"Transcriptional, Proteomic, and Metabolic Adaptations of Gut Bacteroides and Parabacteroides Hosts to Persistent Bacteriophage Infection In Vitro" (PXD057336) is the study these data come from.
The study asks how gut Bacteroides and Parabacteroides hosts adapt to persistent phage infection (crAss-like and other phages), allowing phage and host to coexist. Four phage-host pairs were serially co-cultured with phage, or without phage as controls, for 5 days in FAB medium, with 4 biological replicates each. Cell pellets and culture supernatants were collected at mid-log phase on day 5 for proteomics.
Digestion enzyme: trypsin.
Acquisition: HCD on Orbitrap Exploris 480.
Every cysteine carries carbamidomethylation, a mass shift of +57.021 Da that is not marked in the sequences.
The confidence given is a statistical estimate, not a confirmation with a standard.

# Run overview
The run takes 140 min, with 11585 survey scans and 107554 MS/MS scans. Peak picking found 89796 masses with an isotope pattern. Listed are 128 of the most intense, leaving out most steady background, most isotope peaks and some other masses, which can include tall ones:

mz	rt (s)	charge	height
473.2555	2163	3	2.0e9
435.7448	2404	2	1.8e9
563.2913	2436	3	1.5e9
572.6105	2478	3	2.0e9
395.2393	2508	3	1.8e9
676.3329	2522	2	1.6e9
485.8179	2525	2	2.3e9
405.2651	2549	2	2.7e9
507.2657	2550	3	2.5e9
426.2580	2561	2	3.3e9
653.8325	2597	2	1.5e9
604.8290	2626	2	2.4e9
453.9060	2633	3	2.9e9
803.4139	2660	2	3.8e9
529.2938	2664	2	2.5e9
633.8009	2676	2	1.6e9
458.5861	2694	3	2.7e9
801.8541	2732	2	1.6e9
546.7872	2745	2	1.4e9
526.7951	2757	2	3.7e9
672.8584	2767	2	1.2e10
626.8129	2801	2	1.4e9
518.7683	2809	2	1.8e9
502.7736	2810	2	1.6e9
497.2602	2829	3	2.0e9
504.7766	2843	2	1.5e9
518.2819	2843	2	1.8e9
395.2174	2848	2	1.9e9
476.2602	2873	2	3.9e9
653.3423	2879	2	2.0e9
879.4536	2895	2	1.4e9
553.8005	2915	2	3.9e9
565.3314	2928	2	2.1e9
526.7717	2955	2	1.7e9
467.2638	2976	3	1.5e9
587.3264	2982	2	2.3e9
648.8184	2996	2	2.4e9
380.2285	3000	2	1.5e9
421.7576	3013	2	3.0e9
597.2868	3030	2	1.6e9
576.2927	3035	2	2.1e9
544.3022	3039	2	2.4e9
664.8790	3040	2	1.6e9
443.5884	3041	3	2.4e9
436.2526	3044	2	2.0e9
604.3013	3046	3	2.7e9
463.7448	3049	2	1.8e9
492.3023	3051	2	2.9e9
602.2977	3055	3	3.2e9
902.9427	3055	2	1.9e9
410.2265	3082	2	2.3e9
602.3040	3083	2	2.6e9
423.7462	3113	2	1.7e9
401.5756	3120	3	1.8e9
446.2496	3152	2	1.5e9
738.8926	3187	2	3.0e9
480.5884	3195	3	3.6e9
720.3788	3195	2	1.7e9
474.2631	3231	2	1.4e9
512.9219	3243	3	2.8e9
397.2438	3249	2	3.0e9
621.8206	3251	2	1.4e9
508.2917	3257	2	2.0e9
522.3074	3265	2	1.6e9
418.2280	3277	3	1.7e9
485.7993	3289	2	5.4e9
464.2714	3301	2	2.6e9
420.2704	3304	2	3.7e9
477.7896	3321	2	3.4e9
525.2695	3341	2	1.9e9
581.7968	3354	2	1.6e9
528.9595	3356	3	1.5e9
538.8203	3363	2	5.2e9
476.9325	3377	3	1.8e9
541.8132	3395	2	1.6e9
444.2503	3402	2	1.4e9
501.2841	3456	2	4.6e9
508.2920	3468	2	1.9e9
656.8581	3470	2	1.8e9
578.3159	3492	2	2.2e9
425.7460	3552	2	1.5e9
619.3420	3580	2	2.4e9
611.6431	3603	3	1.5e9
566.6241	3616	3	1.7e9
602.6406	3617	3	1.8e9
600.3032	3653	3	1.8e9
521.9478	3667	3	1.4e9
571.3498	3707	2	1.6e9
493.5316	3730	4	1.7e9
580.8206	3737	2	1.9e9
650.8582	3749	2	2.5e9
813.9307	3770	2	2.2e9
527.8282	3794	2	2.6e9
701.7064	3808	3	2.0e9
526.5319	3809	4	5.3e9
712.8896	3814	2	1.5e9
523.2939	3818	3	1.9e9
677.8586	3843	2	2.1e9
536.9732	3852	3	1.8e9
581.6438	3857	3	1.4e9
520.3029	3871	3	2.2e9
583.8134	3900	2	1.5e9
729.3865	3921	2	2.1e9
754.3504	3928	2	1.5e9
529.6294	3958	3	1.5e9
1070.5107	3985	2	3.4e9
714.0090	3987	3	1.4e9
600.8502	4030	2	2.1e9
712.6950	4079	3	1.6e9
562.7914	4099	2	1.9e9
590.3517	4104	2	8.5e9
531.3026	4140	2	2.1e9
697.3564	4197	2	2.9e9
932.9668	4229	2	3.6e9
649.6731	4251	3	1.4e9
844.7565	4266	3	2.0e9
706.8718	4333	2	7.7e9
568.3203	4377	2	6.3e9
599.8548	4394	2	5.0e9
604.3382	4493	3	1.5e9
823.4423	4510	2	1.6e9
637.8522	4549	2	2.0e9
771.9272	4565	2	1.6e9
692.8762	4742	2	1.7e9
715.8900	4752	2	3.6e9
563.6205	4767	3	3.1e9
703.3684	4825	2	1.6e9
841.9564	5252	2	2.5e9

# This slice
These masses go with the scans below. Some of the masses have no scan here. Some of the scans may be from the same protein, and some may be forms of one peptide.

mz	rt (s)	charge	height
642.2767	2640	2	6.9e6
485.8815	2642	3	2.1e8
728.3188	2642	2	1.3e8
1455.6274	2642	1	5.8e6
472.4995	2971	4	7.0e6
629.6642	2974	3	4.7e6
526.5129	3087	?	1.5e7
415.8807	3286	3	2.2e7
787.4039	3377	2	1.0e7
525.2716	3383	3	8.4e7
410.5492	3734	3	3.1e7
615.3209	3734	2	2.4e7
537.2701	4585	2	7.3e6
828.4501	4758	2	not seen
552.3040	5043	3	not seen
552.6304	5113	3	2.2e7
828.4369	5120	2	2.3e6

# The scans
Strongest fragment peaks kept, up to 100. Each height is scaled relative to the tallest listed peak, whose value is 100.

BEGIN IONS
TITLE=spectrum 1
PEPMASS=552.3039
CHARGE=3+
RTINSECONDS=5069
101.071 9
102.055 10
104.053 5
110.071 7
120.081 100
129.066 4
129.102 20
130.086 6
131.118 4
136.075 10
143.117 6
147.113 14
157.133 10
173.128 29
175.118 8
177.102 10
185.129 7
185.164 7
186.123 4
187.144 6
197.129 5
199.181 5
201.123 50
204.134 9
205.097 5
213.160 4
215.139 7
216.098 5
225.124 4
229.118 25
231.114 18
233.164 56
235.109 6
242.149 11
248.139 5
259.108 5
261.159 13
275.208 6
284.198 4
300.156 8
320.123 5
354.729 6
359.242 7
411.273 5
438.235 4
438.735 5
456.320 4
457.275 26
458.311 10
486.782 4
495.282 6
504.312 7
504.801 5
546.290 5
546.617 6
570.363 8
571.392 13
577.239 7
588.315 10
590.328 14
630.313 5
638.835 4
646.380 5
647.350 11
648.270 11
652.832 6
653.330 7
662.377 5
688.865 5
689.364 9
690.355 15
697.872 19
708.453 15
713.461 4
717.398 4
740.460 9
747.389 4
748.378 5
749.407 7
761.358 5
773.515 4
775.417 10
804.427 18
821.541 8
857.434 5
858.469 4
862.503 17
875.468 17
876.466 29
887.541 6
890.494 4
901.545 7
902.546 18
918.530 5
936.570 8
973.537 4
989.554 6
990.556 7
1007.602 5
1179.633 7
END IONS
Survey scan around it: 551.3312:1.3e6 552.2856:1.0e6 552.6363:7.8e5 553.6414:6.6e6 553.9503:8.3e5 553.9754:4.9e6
Best hit: FITNGDADIHLVLAR
Match confidence: tentative, 50%
Other possibilities: FITNGDADLHLVLAR [tentative, 50%]
Leucine and isoleucine cannot be told apart here.
Source protein: Acyl-CoA dehydrogenase (mmgC, A0A6N2VPT5, Bacteroides intestinalis)
Annotated peaks, taking the likeliest candidate:
175.12 → y1 +R
359.24 → y3 +LA
458.31 → y4 +V
571.39 → y5 +L
708.45 → y6 +H
354.73 → y6++
821.54 → y7 +I
411.27 → y7++
936.57 → y8 +D
1007.60 → y9 +A
504.31 → y9++
1179.63 → y11 +GD
590.33 → y11++
647.35 → y12++ +N
697.87 → y13++ +T
261.16 → b2 +FI
990.56 → y9-NH3
638.84 → y12-NH3++
688.87 → y13-H2O++
689.36 → y13-NH3++
233.16 → a2
546.29 → precursor-H2O+++
546.62 → precursor-NH3+++
284.20 → int(VLA)
300.16 → int(ADI)
110.07 → imm(H)
120.08 → imm(F)
Looks chimeric with: QFGFDALTEELEKK [z=3] - y1 147.11, y2 275.21, y5 646.38, y6 775.42, y7 876.47, y8 989.55

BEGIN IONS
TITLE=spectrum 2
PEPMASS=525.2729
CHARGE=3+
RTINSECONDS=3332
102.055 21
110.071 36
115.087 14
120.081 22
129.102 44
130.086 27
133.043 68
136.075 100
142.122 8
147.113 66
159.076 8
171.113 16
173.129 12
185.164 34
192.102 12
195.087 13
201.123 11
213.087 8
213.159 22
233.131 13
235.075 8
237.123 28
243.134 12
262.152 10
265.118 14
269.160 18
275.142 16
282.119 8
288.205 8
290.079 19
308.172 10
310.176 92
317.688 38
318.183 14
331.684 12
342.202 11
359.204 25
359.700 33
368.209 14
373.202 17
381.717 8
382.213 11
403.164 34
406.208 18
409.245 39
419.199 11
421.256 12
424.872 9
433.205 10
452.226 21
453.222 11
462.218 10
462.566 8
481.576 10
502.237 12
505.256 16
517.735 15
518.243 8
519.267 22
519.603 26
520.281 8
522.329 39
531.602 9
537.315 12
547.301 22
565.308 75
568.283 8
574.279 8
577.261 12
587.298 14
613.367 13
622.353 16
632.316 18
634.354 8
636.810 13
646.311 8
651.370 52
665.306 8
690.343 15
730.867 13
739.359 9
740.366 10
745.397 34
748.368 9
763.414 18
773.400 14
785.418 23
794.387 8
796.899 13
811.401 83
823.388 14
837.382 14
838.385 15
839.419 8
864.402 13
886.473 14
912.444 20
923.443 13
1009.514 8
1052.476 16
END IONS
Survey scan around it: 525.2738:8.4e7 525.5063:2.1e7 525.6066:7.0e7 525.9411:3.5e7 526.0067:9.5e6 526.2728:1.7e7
Best hit: LGIHGSPTCELVYK
Match confidence: firm, 99%
Source protein: Acyl-CoA dehydrogenase (mmgC, A0A6N2VPT5, Bacteroides intestinalis)
Annotated peaks:
147.11 → y1 +K
310.18 → y2 +Y
409.25 → y3 +V
522.33 → y4 +L
651.37 → y5 +E
811.40 → y6 +C
406.21 → y6++
912.44 → y7 +T
1009.51 → y8 +P
505.26 → y8++
730.87 → y13++
171.11 → b2 +LG
421.26 → b4 +IH
565.31 → b6 +GS
331.68 → b7++ +P
763.41 → b8 +T
382.21 → b8++
923.44 → b9 +C
462.22 → b9++
1052.48 → b10 +E
129.10 → y1-H2O
130.09 → y1-NH3
634.35 → y5-NH3
794.39 → y6-NH3
568.28 → y10-H2O++
636.81 → y11-H2O++
547.30 → b6-H2O
745.40 → b8-H2O
373.20 → b8-H2O++
453.22 → b9-H2O++
517.74 → b10-H2O++
574.28 → b11-H2O++
537.32 → a6
519.27 → precursor-H2O+++
519.60 → precursor-NH3+++
185.16 → int(LV-CO)
195.09 → int(HG)
213.16 → int(LV)
243.13 → int(EL)
282.12 → int(HGS)
290.08 → int(CE)
308.17 → int(GIH)
342.20 → int(ELV)
403.16 → int(CEL)
502.24 → int(CELV)
102.06 → imm(E)
110.07 → imm(H)
133.04 → imm(C(cam))
136.08 → imm(Y)

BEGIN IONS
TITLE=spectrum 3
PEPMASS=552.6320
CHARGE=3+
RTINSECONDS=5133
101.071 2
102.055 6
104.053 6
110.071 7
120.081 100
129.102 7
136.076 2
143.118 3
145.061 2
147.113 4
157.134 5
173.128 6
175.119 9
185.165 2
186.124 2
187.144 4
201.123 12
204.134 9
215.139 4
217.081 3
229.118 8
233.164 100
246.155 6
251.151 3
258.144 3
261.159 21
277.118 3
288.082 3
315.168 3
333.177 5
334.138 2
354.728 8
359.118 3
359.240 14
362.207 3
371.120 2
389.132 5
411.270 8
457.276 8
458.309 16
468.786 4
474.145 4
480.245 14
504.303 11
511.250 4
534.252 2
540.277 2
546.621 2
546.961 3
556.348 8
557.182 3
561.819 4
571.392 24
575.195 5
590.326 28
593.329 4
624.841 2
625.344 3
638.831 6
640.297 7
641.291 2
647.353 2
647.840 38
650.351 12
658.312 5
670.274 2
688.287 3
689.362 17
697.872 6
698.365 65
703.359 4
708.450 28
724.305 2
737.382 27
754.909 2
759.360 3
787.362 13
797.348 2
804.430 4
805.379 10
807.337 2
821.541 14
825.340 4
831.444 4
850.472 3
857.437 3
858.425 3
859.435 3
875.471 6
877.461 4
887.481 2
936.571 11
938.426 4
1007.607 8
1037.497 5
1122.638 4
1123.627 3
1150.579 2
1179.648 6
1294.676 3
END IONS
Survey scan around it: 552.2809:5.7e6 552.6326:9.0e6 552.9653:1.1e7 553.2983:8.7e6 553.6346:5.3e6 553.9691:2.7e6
Best hit: FITN[+0.9840]GDADIHLVLAR
Match confidence: tentative, 50%
Other possibilities: FITN[+0.9840]GDADLHLVLAR [tentative, 50%]
Leucine and isoleucine cannot be told apart here.
Source protein: Acyl-CoA dehydrogenase (mmgC, A0A6N2VPT5, Bacteroides intestinalis)
Annotated peaks, taking the likeliest candidate:
175.12 → y1 +R
246.16 → y2 +A
359.24 → y3 +L
458.31 → y4 +V
571.39 → y5 +L
708.45 → y6 +H
354.73 → y6++
821.54 → y7 +I
411.27 → y7++
936.57 → y8 +D
468.79 → y8++
1007.61 → y9 +A
504.30 → y9++
1122.64 → y10 +D
561.82 → y10++
1179.65 → y11 +G
590.33 → y11++
1294.68 → y12 +N[+0.9840]
647.84 → y12++
698.37 → y13++ +T
754.91 → y14++ +I
261.16 → b2 +FI
362.21 → b3 +T
534.25 → b5 +N[+0.9840]G
638.83 → y12-H2O++
689.36 → y13-H2O++
233.16 → a2
546.62 → precursor-H2O+++
546.96 → precursor-NH3+++
187.14 → int(IT-CO)
201.12 → int(DI-CO)
215.14 → int(IT)
217.08 → int(TN[+0.9840])
229.12 → int(DI)
251.15 → int(IH)
288.08 → int(N[+0.9840]GD)
359.12 → int(N[+0.9840]GDA)
389.13 → int(TN[+0.9840]GD)
110.07 → imm(H)
120.08 → imm(F)

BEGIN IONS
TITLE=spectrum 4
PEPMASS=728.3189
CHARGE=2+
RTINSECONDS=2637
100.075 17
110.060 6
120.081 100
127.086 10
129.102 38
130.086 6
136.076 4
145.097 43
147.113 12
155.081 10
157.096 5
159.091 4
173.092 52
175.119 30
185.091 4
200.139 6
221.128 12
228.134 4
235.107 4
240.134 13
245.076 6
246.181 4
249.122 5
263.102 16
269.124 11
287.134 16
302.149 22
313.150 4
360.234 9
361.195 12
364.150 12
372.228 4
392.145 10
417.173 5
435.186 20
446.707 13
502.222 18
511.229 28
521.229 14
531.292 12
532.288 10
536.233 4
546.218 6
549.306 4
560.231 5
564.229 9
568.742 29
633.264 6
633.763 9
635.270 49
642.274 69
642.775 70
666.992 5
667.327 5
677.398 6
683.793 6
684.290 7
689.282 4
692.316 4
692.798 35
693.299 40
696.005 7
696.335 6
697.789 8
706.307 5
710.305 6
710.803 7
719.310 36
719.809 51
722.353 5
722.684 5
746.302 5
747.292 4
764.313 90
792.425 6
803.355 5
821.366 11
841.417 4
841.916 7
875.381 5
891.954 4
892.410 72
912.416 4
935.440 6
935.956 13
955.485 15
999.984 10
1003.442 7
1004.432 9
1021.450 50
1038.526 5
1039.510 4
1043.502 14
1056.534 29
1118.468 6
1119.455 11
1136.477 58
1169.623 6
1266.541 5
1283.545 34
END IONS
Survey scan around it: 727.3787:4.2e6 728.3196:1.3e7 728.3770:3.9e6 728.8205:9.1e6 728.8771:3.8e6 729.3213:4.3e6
Best hit: ATFDEKENCWR
Match confidence: firm, 99%
Source protein: Acyl-CoA dehydrogenase (mmgC, A0A6N2VPT5, Bacteroides intestinalis)
Annotated peaks:
175.12 → y1 +R
361.20 → y2 +W
521.23 → y3 +C
635.27 → y4 +N
764.31 → y5 +E
892.41 → y6 +K
446.71 → y6++
1021.45 → y7 +E
511.23 → y7++
1136.48 → y8 +D
568.74 → y8++
1283.55 → y9 +F
642.27 → y9++
692.80 → y10++ +T
173.09 → b2 +AT
435.19 → b4 +FD
564.23 → b5 +E
821.37 → b7 +KE
746.30 → y5-H2O
747.29 → y5-NH3
875.38 → y6-NH3
1003.44 → y7-H2O
1004.43 → y7-NH3
502.22 → y7-H2O++
1118.47 → y8-H2O
1119.46 → y8-NH3
560.23 → y8-NH3++
633.26 → y9-H2O++
633.76 → y9-NH3++
683.79 → y10-H2O++
684.29 → y10-NH3++
155.08 → b2-H2O
302.15 → b3-H2O
417.17 → b4-H2O
546.22 → b5-H2O
803.36 → b7-H2O
145.10 → a2
536.23 → a5
719.31 → precursor-H2O++
719.81 → precursor-NH3++
221.13 → int(TF-CO)
235.11 → int(FD-CO)
245.08 → int(DE)
249.12 → int(TF)
263.10 → int(FD)
364.15 → int(TFD)
392.15 → int(FDE)
120.08 → imm(F)
159.09 → imm(W)
642.78 → y9++ M+1
693.30 → y10++ M+1

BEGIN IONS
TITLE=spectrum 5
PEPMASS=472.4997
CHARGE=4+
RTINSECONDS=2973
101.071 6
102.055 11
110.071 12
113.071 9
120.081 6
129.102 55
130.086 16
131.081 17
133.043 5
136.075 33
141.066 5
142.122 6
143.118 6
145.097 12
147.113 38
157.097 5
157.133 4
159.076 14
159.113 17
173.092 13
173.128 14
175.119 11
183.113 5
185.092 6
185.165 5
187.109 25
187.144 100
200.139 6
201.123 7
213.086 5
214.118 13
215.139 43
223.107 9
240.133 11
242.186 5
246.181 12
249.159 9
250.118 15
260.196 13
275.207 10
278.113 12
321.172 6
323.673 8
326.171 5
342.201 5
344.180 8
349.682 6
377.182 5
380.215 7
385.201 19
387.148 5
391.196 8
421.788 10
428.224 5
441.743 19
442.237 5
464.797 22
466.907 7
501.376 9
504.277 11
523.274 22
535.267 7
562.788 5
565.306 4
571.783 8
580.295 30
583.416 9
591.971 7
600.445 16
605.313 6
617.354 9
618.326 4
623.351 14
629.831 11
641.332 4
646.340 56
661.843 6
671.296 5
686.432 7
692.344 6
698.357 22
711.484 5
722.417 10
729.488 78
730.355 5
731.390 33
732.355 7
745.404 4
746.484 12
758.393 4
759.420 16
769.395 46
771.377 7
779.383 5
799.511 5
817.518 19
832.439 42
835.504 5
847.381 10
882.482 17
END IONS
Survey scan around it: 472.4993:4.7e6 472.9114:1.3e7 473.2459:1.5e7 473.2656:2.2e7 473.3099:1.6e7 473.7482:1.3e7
Relative to scan 2, the neutral mass is about 313.17 Da heavier. The peaks in common include that scan's b6 and y1. Moved by the same mass, divided by the ion's charge: scan 2's y2 to 623.35 (y5 here), y3 to 722.42 (y6 here), y4 to 835.50 (y7 here), y6++ to 562.79 (y9++ here), y8++ to 661.84 (y11++ here).
Best hit: LGIHGSPTCELVYKNAK
Match confidence: firm, 99%
Source protein: Acyl-CoA dehydrogenase (mmgC, A0A6N2VPT5, Bacteroides intestinalis)
Annotated peaks:
147.11 → y1 +K
623.35 → y5
722.42 → y6 +V
835.50 → y7 +L
562.79 → y9++ +CE
661.84 → y11++ +PT
535.27 → y14+++ +HGS
591.97 → y16+++ +GI
565.31 → b6
129.10 → y1-H2O
130.09 → y1-NH3
200.14 → y2-H2O
201.12 → y2-NH3
745.40 → b8-H2O
769.40 → b14-H2O++
143.12 → a2
102.06 → imm(E)
110.07 → imm(H)
133.04 → imm(C(cam))
136.08 → imm(Y)
Looks chimeric with: TLEVLIKK [z=2] - b2 215.14, y2 275.21, b3 344.18, y4 501.38, y5 600.45, y6 729.49

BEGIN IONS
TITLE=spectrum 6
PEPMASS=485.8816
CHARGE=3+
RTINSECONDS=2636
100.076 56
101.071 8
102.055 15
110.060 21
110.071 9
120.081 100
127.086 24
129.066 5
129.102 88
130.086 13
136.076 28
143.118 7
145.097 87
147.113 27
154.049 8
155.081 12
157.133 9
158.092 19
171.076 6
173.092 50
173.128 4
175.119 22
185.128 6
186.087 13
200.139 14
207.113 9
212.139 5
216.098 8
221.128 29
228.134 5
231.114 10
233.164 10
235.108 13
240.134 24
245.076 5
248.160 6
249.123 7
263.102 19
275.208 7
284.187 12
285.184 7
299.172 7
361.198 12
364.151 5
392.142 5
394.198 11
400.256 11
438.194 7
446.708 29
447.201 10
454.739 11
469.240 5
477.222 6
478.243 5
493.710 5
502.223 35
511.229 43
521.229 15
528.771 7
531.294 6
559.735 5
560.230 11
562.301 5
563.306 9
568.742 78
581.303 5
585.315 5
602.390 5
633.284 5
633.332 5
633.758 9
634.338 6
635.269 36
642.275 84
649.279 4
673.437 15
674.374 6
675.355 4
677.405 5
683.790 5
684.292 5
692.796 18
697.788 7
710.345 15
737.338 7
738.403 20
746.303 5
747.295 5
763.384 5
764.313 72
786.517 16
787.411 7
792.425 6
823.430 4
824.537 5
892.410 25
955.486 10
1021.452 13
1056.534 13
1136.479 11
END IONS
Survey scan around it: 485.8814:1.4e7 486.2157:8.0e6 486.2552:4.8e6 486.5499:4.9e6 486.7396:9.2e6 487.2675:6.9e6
Same neutral mass as scan 4, in a different charge state and at about the same time. Shared peaks include that scan's y6, y6++, y7, y7++, y8, y8++, y9++ and y10++.
Best hit: ATFDEKENCWR
Match confidence: firm, 99%
Source protein: Acyl-CoA dehydrogenase (mmgC, A0A6N2VPT5, Bacteroides intestinalis)
Annotated peaks:
175.12 → y1 +R
361.20 → y2 +W
521.23 → y3 +C
635.27 → y4 +N
764.31 → y5 +E
892.41 → y6 +K
446.71 → y6++
1021.45 → y7 +E
511.23 → y7++
1136.48 → y8 +D
568.74 → y8++
642.28 → y9++ +F
692.80 → y10++ +T
173.09 → b2 +AT
158.09 → y1-NH3
746.30 → y5-H2O
438.19 → y6-NH3++
502.22 → y7-H2O++
559.74 → y8-H2O++
560.23 → y8-NH3++
633.76 → y9-NH3++
683.79 → y10-H2O++
684.29 → y10-NH3++
155.08 → b2-H2O
145.10 → a2
221.13 → int(TF-CO)
231.11 → int(TF-H2O)
235.11 → int(FD-CO)
245.08 → int(DE)
249.12 → int(TF)
263.10 → int(FD)
364.15 → int(TFD)
392.14 → int(FDE)
102.06 → imm(E)
120.08 → imm(F)

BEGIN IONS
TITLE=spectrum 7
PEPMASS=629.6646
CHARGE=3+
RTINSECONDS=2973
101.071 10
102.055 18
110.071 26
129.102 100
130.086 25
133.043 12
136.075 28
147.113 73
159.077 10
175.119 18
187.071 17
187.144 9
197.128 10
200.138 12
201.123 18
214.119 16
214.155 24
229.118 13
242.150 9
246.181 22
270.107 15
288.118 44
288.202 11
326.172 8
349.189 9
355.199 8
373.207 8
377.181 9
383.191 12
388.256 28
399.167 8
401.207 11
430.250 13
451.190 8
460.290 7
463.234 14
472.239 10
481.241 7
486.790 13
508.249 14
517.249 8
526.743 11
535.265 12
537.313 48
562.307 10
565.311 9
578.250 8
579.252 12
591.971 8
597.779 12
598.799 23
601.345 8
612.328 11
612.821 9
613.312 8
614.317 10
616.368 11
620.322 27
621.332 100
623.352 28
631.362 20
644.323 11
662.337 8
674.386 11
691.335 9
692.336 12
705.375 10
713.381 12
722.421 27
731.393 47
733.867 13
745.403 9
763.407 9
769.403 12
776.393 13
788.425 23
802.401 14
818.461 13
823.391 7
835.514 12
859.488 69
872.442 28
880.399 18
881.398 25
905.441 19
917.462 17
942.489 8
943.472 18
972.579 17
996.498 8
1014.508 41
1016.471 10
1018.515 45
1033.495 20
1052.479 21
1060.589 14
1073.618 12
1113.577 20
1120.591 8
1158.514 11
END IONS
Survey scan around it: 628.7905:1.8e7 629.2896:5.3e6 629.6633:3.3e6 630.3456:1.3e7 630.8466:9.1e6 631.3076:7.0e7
Same neutral mass as scan 5, at another charge and at about the same time. Recurring here: scan 5's b6, y1, y5, y6, y7, y14+++ and y16+++.
Best hit: LGIHGSPTCELVYKNAK
Match confidence: firm, 99%
Source protein: Acyl-CoA dehydrogenase (mmgC, A0A6N2VPT5, Bacteroides intestinalis)
Annotated peaks:
147.11 → y1 +K
460.29 → y4 +KNA
623.35 → y5 +Y
722.42 → y6 +V
835.51 → y7 +L
613.31 → y10++ +TCE
733.87 → y13++ +GSP
802.40 → y14++ +H
535.27 → y14+++
591.97 → y16+++ +GI
565.31 → b6
763.41 → b8 +PT
1052.48 → b10 +CE
526.74 → b10++
129.10 → y1-H2O
130.09 → y1-NH3
200.14 → y2-H2O
201.12 → y2-NH3
818.46 → y7-NH3
745.40 → b8-H2O
373.21 → b8-H2O++
905.44 → b9-H2O
769.40 → b14-H2O++
537.31 → a6
102.06 → imm(E)
110.07 → imm(H)
133.04 → imm(C(cam))
136.08 → imm(Y)
Looks chimeric with: GETIKDLDAAVK [z=2] - b2 187.07, y2 246.18, b3 288.12, y4 388.26, y6 616.37, b6 644.32, y7 731.39, y8 859.49, b9 943.47, b10 1014.51, y10 1073.62, b11 1113.58

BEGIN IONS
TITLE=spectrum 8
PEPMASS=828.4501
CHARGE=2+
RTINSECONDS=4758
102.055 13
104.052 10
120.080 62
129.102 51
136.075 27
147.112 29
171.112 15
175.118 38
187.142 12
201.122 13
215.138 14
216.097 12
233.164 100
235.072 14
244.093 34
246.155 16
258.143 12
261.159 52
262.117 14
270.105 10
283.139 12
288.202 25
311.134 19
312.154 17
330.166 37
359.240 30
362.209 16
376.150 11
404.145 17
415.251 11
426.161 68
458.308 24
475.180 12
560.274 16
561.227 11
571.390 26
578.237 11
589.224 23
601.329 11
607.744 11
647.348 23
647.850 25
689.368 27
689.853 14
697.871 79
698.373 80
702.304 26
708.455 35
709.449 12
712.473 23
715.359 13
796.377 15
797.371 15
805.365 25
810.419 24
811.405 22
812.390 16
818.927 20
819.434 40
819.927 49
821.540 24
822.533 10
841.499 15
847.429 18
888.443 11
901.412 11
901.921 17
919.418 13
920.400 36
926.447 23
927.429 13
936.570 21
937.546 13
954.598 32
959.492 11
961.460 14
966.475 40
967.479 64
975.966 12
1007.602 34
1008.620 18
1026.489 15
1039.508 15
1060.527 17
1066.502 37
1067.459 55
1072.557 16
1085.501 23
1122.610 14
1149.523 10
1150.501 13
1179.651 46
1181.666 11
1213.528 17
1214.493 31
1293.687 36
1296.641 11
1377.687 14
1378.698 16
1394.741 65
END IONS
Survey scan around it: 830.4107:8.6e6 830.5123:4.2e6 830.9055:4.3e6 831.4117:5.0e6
Best hit: FITNGDADIHLVLAR picked at isotope +1
Match confidence: tentative, 50%
Other possibilities: FITNGDADLHLVLAR picked at isotope +1 [tentative, 50%]
Leucine and isoleucine cannot be told apart here.
Source protein: Acyl-CoA dehydrogenase (mmgC, A0A6N2VPT5, Bacteroides intestinalis)
Annotated peaks, taking the likeliest candidate:
175.12 → y1 +R
246.16 → y2 +A
359.24 → y3 +L
458.31 → y4 +V
571.39 → y5 +L
708.46 → y6 +H
821.54 → y7 +I
936.57 → y8 +D
1007.60 → y9 +A
1122.61 → y10 +D
1179.65 → y11 +G
1293.69 → y12 +N
647.35 → y12++
1394.74 → y13 +T
697.87 → y13++
261.16 → b2 +FI
362.21 → b3 +T
1296.64 → b12
1377.69 → y13-NH3
689.37 → y13-NH3++
702.30 → b7-NH3
1066.50 → b10-H2O
1067.46 → b10-NH3
233.16 → a2
819.43 → precursor-NH3++
244.09 → int(GDA)
120.08 → imm(F)
647.85 → y12++ M+1
698.37 → y13++ M+1
1378.70 → y13-NH3 M+1

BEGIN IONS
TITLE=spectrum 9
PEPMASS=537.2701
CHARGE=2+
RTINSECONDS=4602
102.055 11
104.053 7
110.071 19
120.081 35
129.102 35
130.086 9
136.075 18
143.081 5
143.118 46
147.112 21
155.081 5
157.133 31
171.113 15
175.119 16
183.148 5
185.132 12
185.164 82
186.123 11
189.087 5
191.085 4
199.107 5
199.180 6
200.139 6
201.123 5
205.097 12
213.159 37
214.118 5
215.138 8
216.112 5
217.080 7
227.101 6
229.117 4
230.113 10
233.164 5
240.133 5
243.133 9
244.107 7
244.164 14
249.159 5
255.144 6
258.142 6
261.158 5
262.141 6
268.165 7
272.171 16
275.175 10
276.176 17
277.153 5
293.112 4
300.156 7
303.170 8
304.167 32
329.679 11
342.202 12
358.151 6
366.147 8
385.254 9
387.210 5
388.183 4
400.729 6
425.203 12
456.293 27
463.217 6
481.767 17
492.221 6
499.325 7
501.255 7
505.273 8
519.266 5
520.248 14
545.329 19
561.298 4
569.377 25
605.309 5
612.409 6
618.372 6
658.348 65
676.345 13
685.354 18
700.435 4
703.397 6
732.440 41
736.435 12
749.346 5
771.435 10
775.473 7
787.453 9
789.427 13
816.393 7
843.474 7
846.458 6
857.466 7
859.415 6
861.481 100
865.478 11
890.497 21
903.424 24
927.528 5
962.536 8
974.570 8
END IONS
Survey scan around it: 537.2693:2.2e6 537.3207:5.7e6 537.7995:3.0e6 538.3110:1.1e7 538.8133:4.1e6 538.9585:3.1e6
Best hit: GLSMFIYDK
Match confidence: firm, 99%
Source protein: Acyl-CoA dehydrogenase (mmgC, A0A6N2VPT5, Bacteroides intestinalis)
Annotated peaks:
147.11 → y1 +K
262.14 → y2 +D
425.20 → y3 +Y
685.35 → y5 +FI
816.39 → y6 +M
903.42 → y7 +S
171.11 → b2 +GL
258.14 → b3 +S
129.10 → y1-H2O
130.09 → y1-NH3
240.13 → b3-H2O
143.12 → a2
104.05 → imm(M)
120.08 → imm(F)
136.08 → imm(Y)
Looks chimeric with: VIEYLAIPR [z=2] - y1 175.12, b2 213.16, y2 272.17, b3 342.20, y3 385.25, y4 456.29, y5 569.38, y6 732.44, y7 861.48, y8 974.57

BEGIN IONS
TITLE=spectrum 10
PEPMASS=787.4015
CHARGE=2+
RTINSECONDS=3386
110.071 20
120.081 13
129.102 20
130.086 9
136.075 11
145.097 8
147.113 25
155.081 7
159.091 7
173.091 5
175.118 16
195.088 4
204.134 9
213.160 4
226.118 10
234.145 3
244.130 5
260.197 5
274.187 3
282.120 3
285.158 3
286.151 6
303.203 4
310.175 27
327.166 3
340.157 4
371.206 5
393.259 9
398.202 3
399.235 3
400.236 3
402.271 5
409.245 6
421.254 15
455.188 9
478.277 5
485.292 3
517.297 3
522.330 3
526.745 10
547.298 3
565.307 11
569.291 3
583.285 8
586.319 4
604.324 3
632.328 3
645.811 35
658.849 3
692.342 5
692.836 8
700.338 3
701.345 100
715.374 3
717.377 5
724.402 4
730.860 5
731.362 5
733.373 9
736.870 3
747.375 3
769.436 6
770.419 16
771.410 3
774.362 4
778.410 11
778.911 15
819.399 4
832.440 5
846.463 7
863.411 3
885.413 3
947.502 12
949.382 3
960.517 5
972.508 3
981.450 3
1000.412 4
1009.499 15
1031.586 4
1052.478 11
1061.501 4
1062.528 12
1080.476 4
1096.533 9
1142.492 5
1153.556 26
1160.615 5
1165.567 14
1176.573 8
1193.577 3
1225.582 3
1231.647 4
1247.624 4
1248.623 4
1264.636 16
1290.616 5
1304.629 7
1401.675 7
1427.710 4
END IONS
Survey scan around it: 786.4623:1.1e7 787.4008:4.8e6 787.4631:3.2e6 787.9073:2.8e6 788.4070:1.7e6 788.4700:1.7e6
The same neutral mass as scan 2, at another charge. The peaks in common include scan 2's b6, b10, y1, y2, y3, y4, y8 and y13++.
Best hit: LGIHGSPTCELVYK
Match confidence: firm, 99%
Source protein: Acyl-CoA dehydrogenase (mmgC, A0A6N2VPT5, Bacteroides intestinalis)
Annotated peaks:
147.11 → y1 +K
310.18 → y2 +Y
409.25 → y3 +V
522.33 → y4 +L
1009.50 → y8
1096.53 → y9 +S
1153.56 → y10 +G
1290.62 → y11 +H
645.81 → y11++
730.86 → y13++ +GI
421.25 → b4
478.28 → b5 +G
565.31 → b6 +S
1052.48 → b10
526.75 → b10++
1165.57 → b11 +L
583.29 → b11++
1264.64 → b12 +V
1427.71 → b13 +Y
129.10 → y1-H2O
130.09 → y1-NH3
547.30 → b6-H2O
393.26 → a4
282.12 → int(HGS)
700.34 → int(PTCELV)
110.07 → imm(H)
136.08 → imm(Y)
731.36 → y13++ M+1

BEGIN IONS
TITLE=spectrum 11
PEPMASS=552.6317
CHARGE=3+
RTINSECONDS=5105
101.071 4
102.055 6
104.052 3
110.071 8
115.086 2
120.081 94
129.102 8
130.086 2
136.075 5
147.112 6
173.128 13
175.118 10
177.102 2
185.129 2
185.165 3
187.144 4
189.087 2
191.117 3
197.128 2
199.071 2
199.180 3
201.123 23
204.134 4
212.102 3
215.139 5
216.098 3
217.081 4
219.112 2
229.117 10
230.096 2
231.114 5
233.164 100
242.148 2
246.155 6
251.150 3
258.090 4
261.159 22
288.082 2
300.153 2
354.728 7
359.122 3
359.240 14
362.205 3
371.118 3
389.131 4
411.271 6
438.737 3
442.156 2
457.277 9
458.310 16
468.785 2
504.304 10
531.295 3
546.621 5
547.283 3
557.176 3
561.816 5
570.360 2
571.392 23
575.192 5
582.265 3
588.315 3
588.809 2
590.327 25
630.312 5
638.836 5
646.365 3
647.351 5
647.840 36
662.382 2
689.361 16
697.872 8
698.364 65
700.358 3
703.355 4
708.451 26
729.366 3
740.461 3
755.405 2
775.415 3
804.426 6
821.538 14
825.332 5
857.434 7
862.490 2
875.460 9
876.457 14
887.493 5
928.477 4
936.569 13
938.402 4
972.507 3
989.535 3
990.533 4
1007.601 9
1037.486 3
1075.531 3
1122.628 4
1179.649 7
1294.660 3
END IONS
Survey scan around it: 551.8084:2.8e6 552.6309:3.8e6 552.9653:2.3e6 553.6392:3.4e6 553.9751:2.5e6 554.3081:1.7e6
Best hit: FITN[+0.9840]GDADIHLVLAR
Match confidence: tentative, 50%
Other possibilities: FITN[+0.9840]GDADLHLVLAR [tentative, 50%]
Leucine and isoleucine cannot be told apart here.
Source protein: Acyl-CoA dehydrogenase (mmgC, A0A6N2VPT5, Bacteroides intestinalis)
Annotated peaks, taking the likeliest candidate:
175.12 → y1 +R
246.16 → y2 +A
359.24 → y3 +L
458.31 → y4 +V
571.39 → y5 +L
708.45 → y6 +H
354.73 → y6++
821.54 → y7 +I
411.27 → y7++
936.57 → y8 +D
468.79 → y8++
1007.60 → y9 +A
504.30 → y9++
1122.63 → y10 +D
561.82 → y10++
1179.65 → y11 +G
590.33 → y11++
1294.66 → y12 +N[+0.9840]
647.84 → y12++
698.36 → y13++ +T
261.16 → b2 +FI
362.21 → b3 +T
638.84 → y12-H2O++
689.36 → y13-H2O++
233.16 → a2
546.62 → precursor-H2O+++
185.13 → int(LA)
187.14 → int(IT-CO)
189.09 → int(TN[+0.9840]-CO)
197.13 → int(IT-H2O)
199.07 → int(TN[+0.9840]-H2O)
201.12 → int(DI-CO)
215.14 → int(IT)
217.08 → int(TN[+0.9840])
229.12 → int(DI)
251.15 → int(IH)
288.08 → int(N[+0.9840]GD)
300.15 → int(ADI)
359.12 → int(N[+0.9840]GDA)
389.13 → int(TN[+0.9840]GD)
110.07 → imm(H)
120.08 → imm(F)

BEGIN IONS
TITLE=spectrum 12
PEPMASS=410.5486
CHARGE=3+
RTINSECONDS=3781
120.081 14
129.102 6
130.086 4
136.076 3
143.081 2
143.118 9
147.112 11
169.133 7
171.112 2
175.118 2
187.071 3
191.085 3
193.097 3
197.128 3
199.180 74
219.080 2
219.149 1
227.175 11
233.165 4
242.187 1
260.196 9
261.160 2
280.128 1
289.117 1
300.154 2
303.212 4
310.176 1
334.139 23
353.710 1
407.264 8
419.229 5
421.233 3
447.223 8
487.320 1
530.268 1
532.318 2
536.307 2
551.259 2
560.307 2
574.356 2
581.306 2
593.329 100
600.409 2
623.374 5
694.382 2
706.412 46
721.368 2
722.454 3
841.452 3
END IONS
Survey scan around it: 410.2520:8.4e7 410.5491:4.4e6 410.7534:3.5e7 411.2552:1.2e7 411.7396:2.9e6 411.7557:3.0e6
Against scan 9, the neutral mass is about 156.10 Da heavier. Shared peaks include scan 9's b2. Shifted by that mass: scan 9's y1 to 303.21 (y2 here), y3 to 581.31 (y4 here), y5 to 841.45 (y6 here).
Best hit: GLSMFIYDKR
Match confidence: good, 90%
Source protein: Acyl-CoA dehydrogenase (mmgC, A0A6N2VPT5, Bacteroides intestinalis)
Annotated peaks:
175.12 → y1 +R
303.21 → y2 +K
581.31 → y4 +YD
694.38 → y5 +I
841.45 → y6 +F
421.23 → y6++
530.27 → y8++ +SM
171.11 → b2 +GL
143.12 → a2
120.08 → imm(F)
136.08 → imm(Y)
Looks chimeric with: ILGEFLK [z=2] - y1 147.11, b2 227.18, y2 260.20, y3 407.26, y4 536.31, b5 560.31, y5 593.33, y6 706.41

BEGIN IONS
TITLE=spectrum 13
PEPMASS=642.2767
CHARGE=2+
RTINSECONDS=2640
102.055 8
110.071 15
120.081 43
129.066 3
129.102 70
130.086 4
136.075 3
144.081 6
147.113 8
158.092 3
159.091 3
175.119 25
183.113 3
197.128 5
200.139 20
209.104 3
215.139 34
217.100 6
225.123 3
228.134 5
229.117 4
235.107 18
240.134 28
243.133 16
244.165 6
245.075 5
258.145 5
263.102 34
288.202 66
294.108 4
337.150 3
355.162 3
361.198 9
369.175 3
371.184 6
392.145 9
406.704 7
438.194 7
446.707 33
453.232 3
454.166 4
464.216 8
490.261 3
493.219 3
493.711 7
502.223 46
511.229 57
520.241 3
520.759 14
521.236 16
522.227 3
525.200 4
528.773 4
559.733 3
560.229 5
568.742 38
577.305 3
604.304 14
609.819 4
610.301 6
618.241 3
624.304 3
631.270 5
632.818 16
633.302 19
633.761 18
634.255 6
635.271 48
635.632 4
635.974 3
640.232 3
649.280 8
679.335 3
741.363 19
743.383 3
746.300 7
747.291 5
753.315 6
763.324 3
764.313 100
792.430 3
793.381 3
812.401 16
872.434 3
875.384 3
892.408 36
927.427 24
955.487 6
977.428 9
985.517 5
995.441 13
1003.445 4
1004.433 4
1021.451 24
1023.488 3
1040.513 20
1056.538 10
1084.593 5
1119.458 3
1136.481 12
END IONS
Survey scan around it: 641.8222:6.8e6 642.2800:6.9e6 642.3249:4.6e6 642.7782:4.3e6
Relative to scan 6, the neutral mass is about 172.08 Da lighter. The peaks in common include that scan's y4, y5, y6, y6++, y7, y7++, y8 and y8++.
Best hit: FDEKENCWR
Match confidence: firm, 99%
Source protein: Acyl-CoA dehydrogenase (mmgC, A0A6N2VPT5, Bacteroides intestinalis)
Annotated peaks:
175.12 → y1 +R
361.20 → y2 +W
635.27 → y4 +NC
764.31 → y5 +E
892.41 → y6 +K
446.71 → y6++
1021.45 → y7 +E
511.23 → y7++
1136.48 → y8 +D
568.74 → y8++
263.10 → b2 +FD
392.15 → b3 +E
520.24 → b4 +K
649.28 → b5 +E
763.32 → b6 +N
158.09 → y1-NH3
618.24 → y4-NH3
747.29 → y5-NH3
875.38 → y6-NH3
438.19 → y6-NH3++
1003.45 → y7-H2O
1004.43 → y7-NH3
1119.46 → y8-NH3
559.73 → y8-H2O++
560.23 → y8-NH3++
631.27 → b5-H2O
746.30 → b6-NH3
235.11 → a2
633.76 → precursor-NH3++
240.13 → int(EK-H2O)
245.08 → int(DE)
258.15 → int(EK)
102.06 → imm(E)
120.08 → imm(F)
159.09 → imm(W)

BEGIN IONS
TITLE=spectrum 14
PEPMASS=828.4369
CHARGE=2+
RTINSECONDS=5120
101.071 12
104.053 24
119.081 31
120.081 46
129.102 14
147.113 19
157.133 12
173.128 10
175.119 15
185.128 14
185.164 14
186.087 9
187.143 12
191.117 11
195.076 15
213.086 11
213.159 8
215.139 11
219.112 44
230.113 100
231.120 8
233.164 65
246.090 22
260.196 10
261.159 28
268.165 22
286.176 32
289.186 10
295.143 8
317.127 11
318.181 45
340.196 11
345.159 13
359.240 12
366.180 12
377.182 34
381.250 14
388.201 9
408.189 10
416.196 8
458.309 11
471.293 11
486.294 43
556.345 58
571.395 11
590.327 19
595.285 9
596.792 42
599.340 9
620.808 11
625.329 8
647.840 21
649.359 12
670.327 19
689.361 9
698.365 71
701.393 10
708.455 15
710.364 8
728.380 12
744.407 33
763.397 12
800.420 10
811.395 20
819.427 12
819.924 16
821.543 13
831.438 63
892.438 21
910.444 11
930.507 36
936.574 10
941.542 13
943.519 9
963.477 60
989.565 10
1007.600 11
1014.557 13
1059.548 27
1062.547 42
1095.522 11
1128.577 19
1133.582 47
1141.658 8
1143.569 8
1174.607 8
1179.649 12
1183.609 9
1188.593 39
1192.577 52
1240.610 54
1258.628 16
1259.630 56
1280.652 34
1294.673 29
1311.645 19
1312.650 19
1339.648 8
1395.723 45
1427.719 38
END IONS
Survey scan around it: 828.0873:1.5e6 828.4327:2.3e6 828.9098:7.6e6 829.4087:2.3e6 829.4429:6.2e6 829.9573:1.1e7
Best hit: FITN[+0.9840]GDADIHLVLAR
Match confidence: tentative, 50%
Other possibilities: FITN[+0.9840]GDADLHLVLAR [tentative, 50%]
Leucine and isoleucine cannot be told apart here.
Source protein: Acyl-CoA dehydrogenase (mmgC, A0A6N2VPT5, Bacteroides intestinalis)
Annotated peaks, taking the likeliest candidate:
175.12 → y1 +R
359.24 → y3 +LA
458.31 → y4 +V
571.40 → y5 +L
708.46 → y6 +H
821.54 → y7 +I
936.57 → y8 +D
1007.60 → y9 +A
1179.65 → y11 +GD
590.33 → y11++
1294.67 → y12 +N[+0.9840]
647.84 → y12++
1395.72 → y13 +T
698.37 → y13++
261.16 → b2 +FI
689.36 → y13-H2O++
233.16 → a2
819.43 → precursor-H2O++
819.92 → precursor-NH3++
366.18 → int(DIH)
120.08 → imm(F)

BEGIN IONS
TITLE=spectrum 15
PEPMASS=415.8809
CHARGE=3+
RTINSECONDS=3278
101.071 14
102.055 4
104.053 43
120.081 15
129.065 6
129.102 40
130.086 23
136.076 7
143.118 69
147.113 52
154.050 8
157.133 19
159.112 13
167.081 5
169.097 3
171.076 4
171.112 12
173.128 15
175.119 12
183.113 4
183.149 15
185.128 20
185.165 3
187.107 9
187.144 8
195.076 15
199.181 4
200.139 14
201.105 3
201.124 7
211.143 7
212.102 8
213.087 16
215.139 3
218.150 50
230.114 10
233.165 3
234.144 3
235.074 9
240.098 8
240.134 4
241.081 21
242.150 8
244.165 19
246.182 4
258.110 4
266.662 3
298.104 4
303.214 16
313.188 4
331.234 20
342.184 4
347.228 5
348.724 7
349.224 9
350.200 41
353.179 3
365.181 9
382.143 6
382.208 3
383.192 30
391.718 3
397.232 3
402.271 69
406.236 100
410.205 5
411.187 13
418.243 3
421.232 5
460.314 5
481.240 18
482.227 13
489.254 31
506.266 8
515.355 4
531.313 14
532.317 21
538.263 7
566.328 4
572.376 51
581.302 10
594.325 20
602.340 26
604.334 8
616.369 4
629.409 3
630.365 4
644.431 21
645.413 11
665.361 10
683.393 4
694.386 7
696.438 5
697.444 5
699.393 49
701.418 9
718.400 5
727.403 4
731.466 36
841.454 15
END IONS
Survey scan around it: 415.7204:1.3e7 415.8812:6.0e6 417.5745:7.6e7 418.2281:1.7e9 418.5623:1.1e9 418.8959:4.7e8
Compared with scan 12, the neutral mass is about 16.00 Da heavier. The peaks in common include scan 12's b2, y1, y2, y4, y5, y6 and y6++. Moved by the same mass, divided by the ion's charge: that scan's y8++ to 538.26.
Best hit: GLSM[+15.9949]FIYDKR
Match confidence: firm, 99%
Source protein: Acyl-CoA dehydrogenase (mmgC, A0A6N2VPT5, Bacteroides intestinalis)
Annotated peaks:
175.12 → y1 +R
303.21 → y2 +K
418.24 → y3 +D
581.30 → y4 +Y
694.39 → y5 +I
841.45 → y6 +F
421.23 → y6++
538.26 → y8++ +SM[+15.9949]
171.11 → b2 +GL
506.27 → y8-CH4SO++
240.13 → b3-H2O
143.12 → a2
410.21 → precursor-NH3+++
104.05 → imm(M)
120.08 → imm(F)
136.08 → imm(Y)

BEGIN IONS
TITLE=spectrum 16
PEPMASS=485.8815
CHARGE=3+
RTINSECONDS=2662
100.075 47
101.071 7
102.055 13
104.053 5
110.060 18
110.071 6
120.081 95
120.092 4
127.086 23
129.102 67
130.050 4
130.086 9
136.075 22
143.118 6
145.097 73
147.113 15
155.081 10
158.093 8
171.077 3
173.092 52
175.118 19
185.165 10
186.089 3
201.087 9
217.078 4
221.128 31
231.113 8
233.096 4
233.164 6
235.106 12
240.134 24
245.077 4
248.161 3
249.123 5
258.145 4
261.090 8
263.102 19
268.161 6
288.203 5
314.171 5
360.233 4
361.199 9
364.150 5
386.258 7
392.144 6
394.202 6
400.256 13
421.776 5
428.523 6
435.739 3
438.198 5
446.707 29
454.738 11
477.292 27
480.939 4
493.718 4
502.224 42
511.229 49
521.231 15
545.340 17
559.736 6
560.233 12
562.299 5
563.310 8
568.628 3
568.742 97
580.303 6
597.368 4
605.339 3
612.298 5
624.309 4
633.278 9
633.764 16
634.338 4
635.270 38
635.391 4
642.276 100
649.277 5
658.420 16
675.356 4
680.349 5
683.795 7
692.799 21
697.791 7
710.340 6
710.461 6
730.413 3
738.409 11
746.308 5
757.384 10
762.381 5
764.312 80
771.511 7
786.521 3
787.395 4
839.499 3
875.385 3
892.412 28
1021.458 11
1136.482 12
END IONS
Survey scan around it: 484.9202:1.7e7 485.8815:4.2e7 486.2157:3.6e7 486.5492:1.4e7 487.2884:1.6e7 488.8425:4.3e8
The same precursor as scan 6 and at about the same time. The peaks in common include that scan's y6, y6++, y7, y7++, y8, y8++, y9++ and y10++.
Best hit: ATFDEKENCWR
Match confidence: firm, 99%
Source protein: Acyl-CoA dehydrogenase (mmgC, A0A6N2VPT5, Bacteroides intestinalis)
Annotated peaks:
175.12 → y1 +R
361.20 → y2 +W
521.23 → y3 +C
635.27 → y4 +N
764.31 → y5 +E
892.41 → y6 +K
446.71 → y6++
1021.46 → y7 +E
511.23 → y7++
1136.48 → y8 +D
568.74 → y8++
642.28 → y9++ +F
692.80 → y10++ +T
173.09 → b2 +AT
158.09 → y1-NH3
746.31 → y5-H2O
875.39 → y6-NH3
438.20 → y6-NH3++
502.22 → y7-H2O++
559.74 → y8-H2O++
560.23 → y8-NH3++
633.76 → y9-NH3++
683.80 → y10-H2O++
155.08 → b2-H2O
145.10 → a2
221.13 → int(TF-CO)
231.11 → int(TF-H2O)
235.11 → int(FD-CO)
240.13 → int(EK-H2O)
245.08 → int(DE)
249.12 → int(TF)
258.15 → int(EK)
263.10 → int(FD)
364.15 → int(TFD)
392.14 → int(FDE)
102.06 → imm(E)
120.08 → imm(F)

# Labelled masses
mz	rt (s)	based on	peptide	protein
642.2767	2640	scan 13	FDEKENCWR	mmgC
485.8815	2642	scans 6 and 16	ATFDEKENCWR	mmgC
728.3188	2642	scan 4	ATFDEKENCWR	mmgC
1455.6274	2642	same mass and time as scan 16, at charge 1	ATFDEKENCWR	mmgC
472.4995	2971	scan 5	LGIHGSPTCELVYKNAK	mmgC
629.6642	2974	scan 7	LGIHGSPTCELVYKNAK	mmgC
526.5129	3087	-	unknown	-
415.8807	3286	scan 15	GLSM[+15.9949]FIYDKR	mmgC
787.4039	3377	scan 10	LGIHGSPTCELVYK	mmgC
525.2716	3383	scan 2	LGIHGSPTCELVYK	mmgC
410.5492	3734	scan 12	GLSMFIYDKR	mmgC
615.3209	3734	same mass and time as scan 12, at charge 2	GLSMFIYDKR	mmgC
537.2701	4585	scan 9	GLSMFIYDK	mmgC
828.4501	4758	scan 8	FITNGDADIHLVLAR picked at isotope +1 (I or L uncertain)	mmgC
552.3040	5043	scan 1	FITNGDADIHLVLAR (I or L uncertain)	mmgC
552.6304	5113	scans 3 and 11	FITN[+0.9840]GDADIHLVLAR (I or L uncertain)	mmgC
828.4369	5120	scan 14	FITN[+0.9840]GDADIHLVLAR (I or L uncertain)	mmgC

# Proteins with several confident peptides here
- Scans 1, 2, 3, 4, 5, 6, 7, 8, 9, 10, 11, 12, 13, 14, 15 and 16: 7 peptides of Acyl-CoA dehydrogenase (mmgC, A0A6N2VPT5, Bacteroides intestinalis). These scans cover residues 191-201, 208-222, 232-241 and 254-270 of its 568 residues.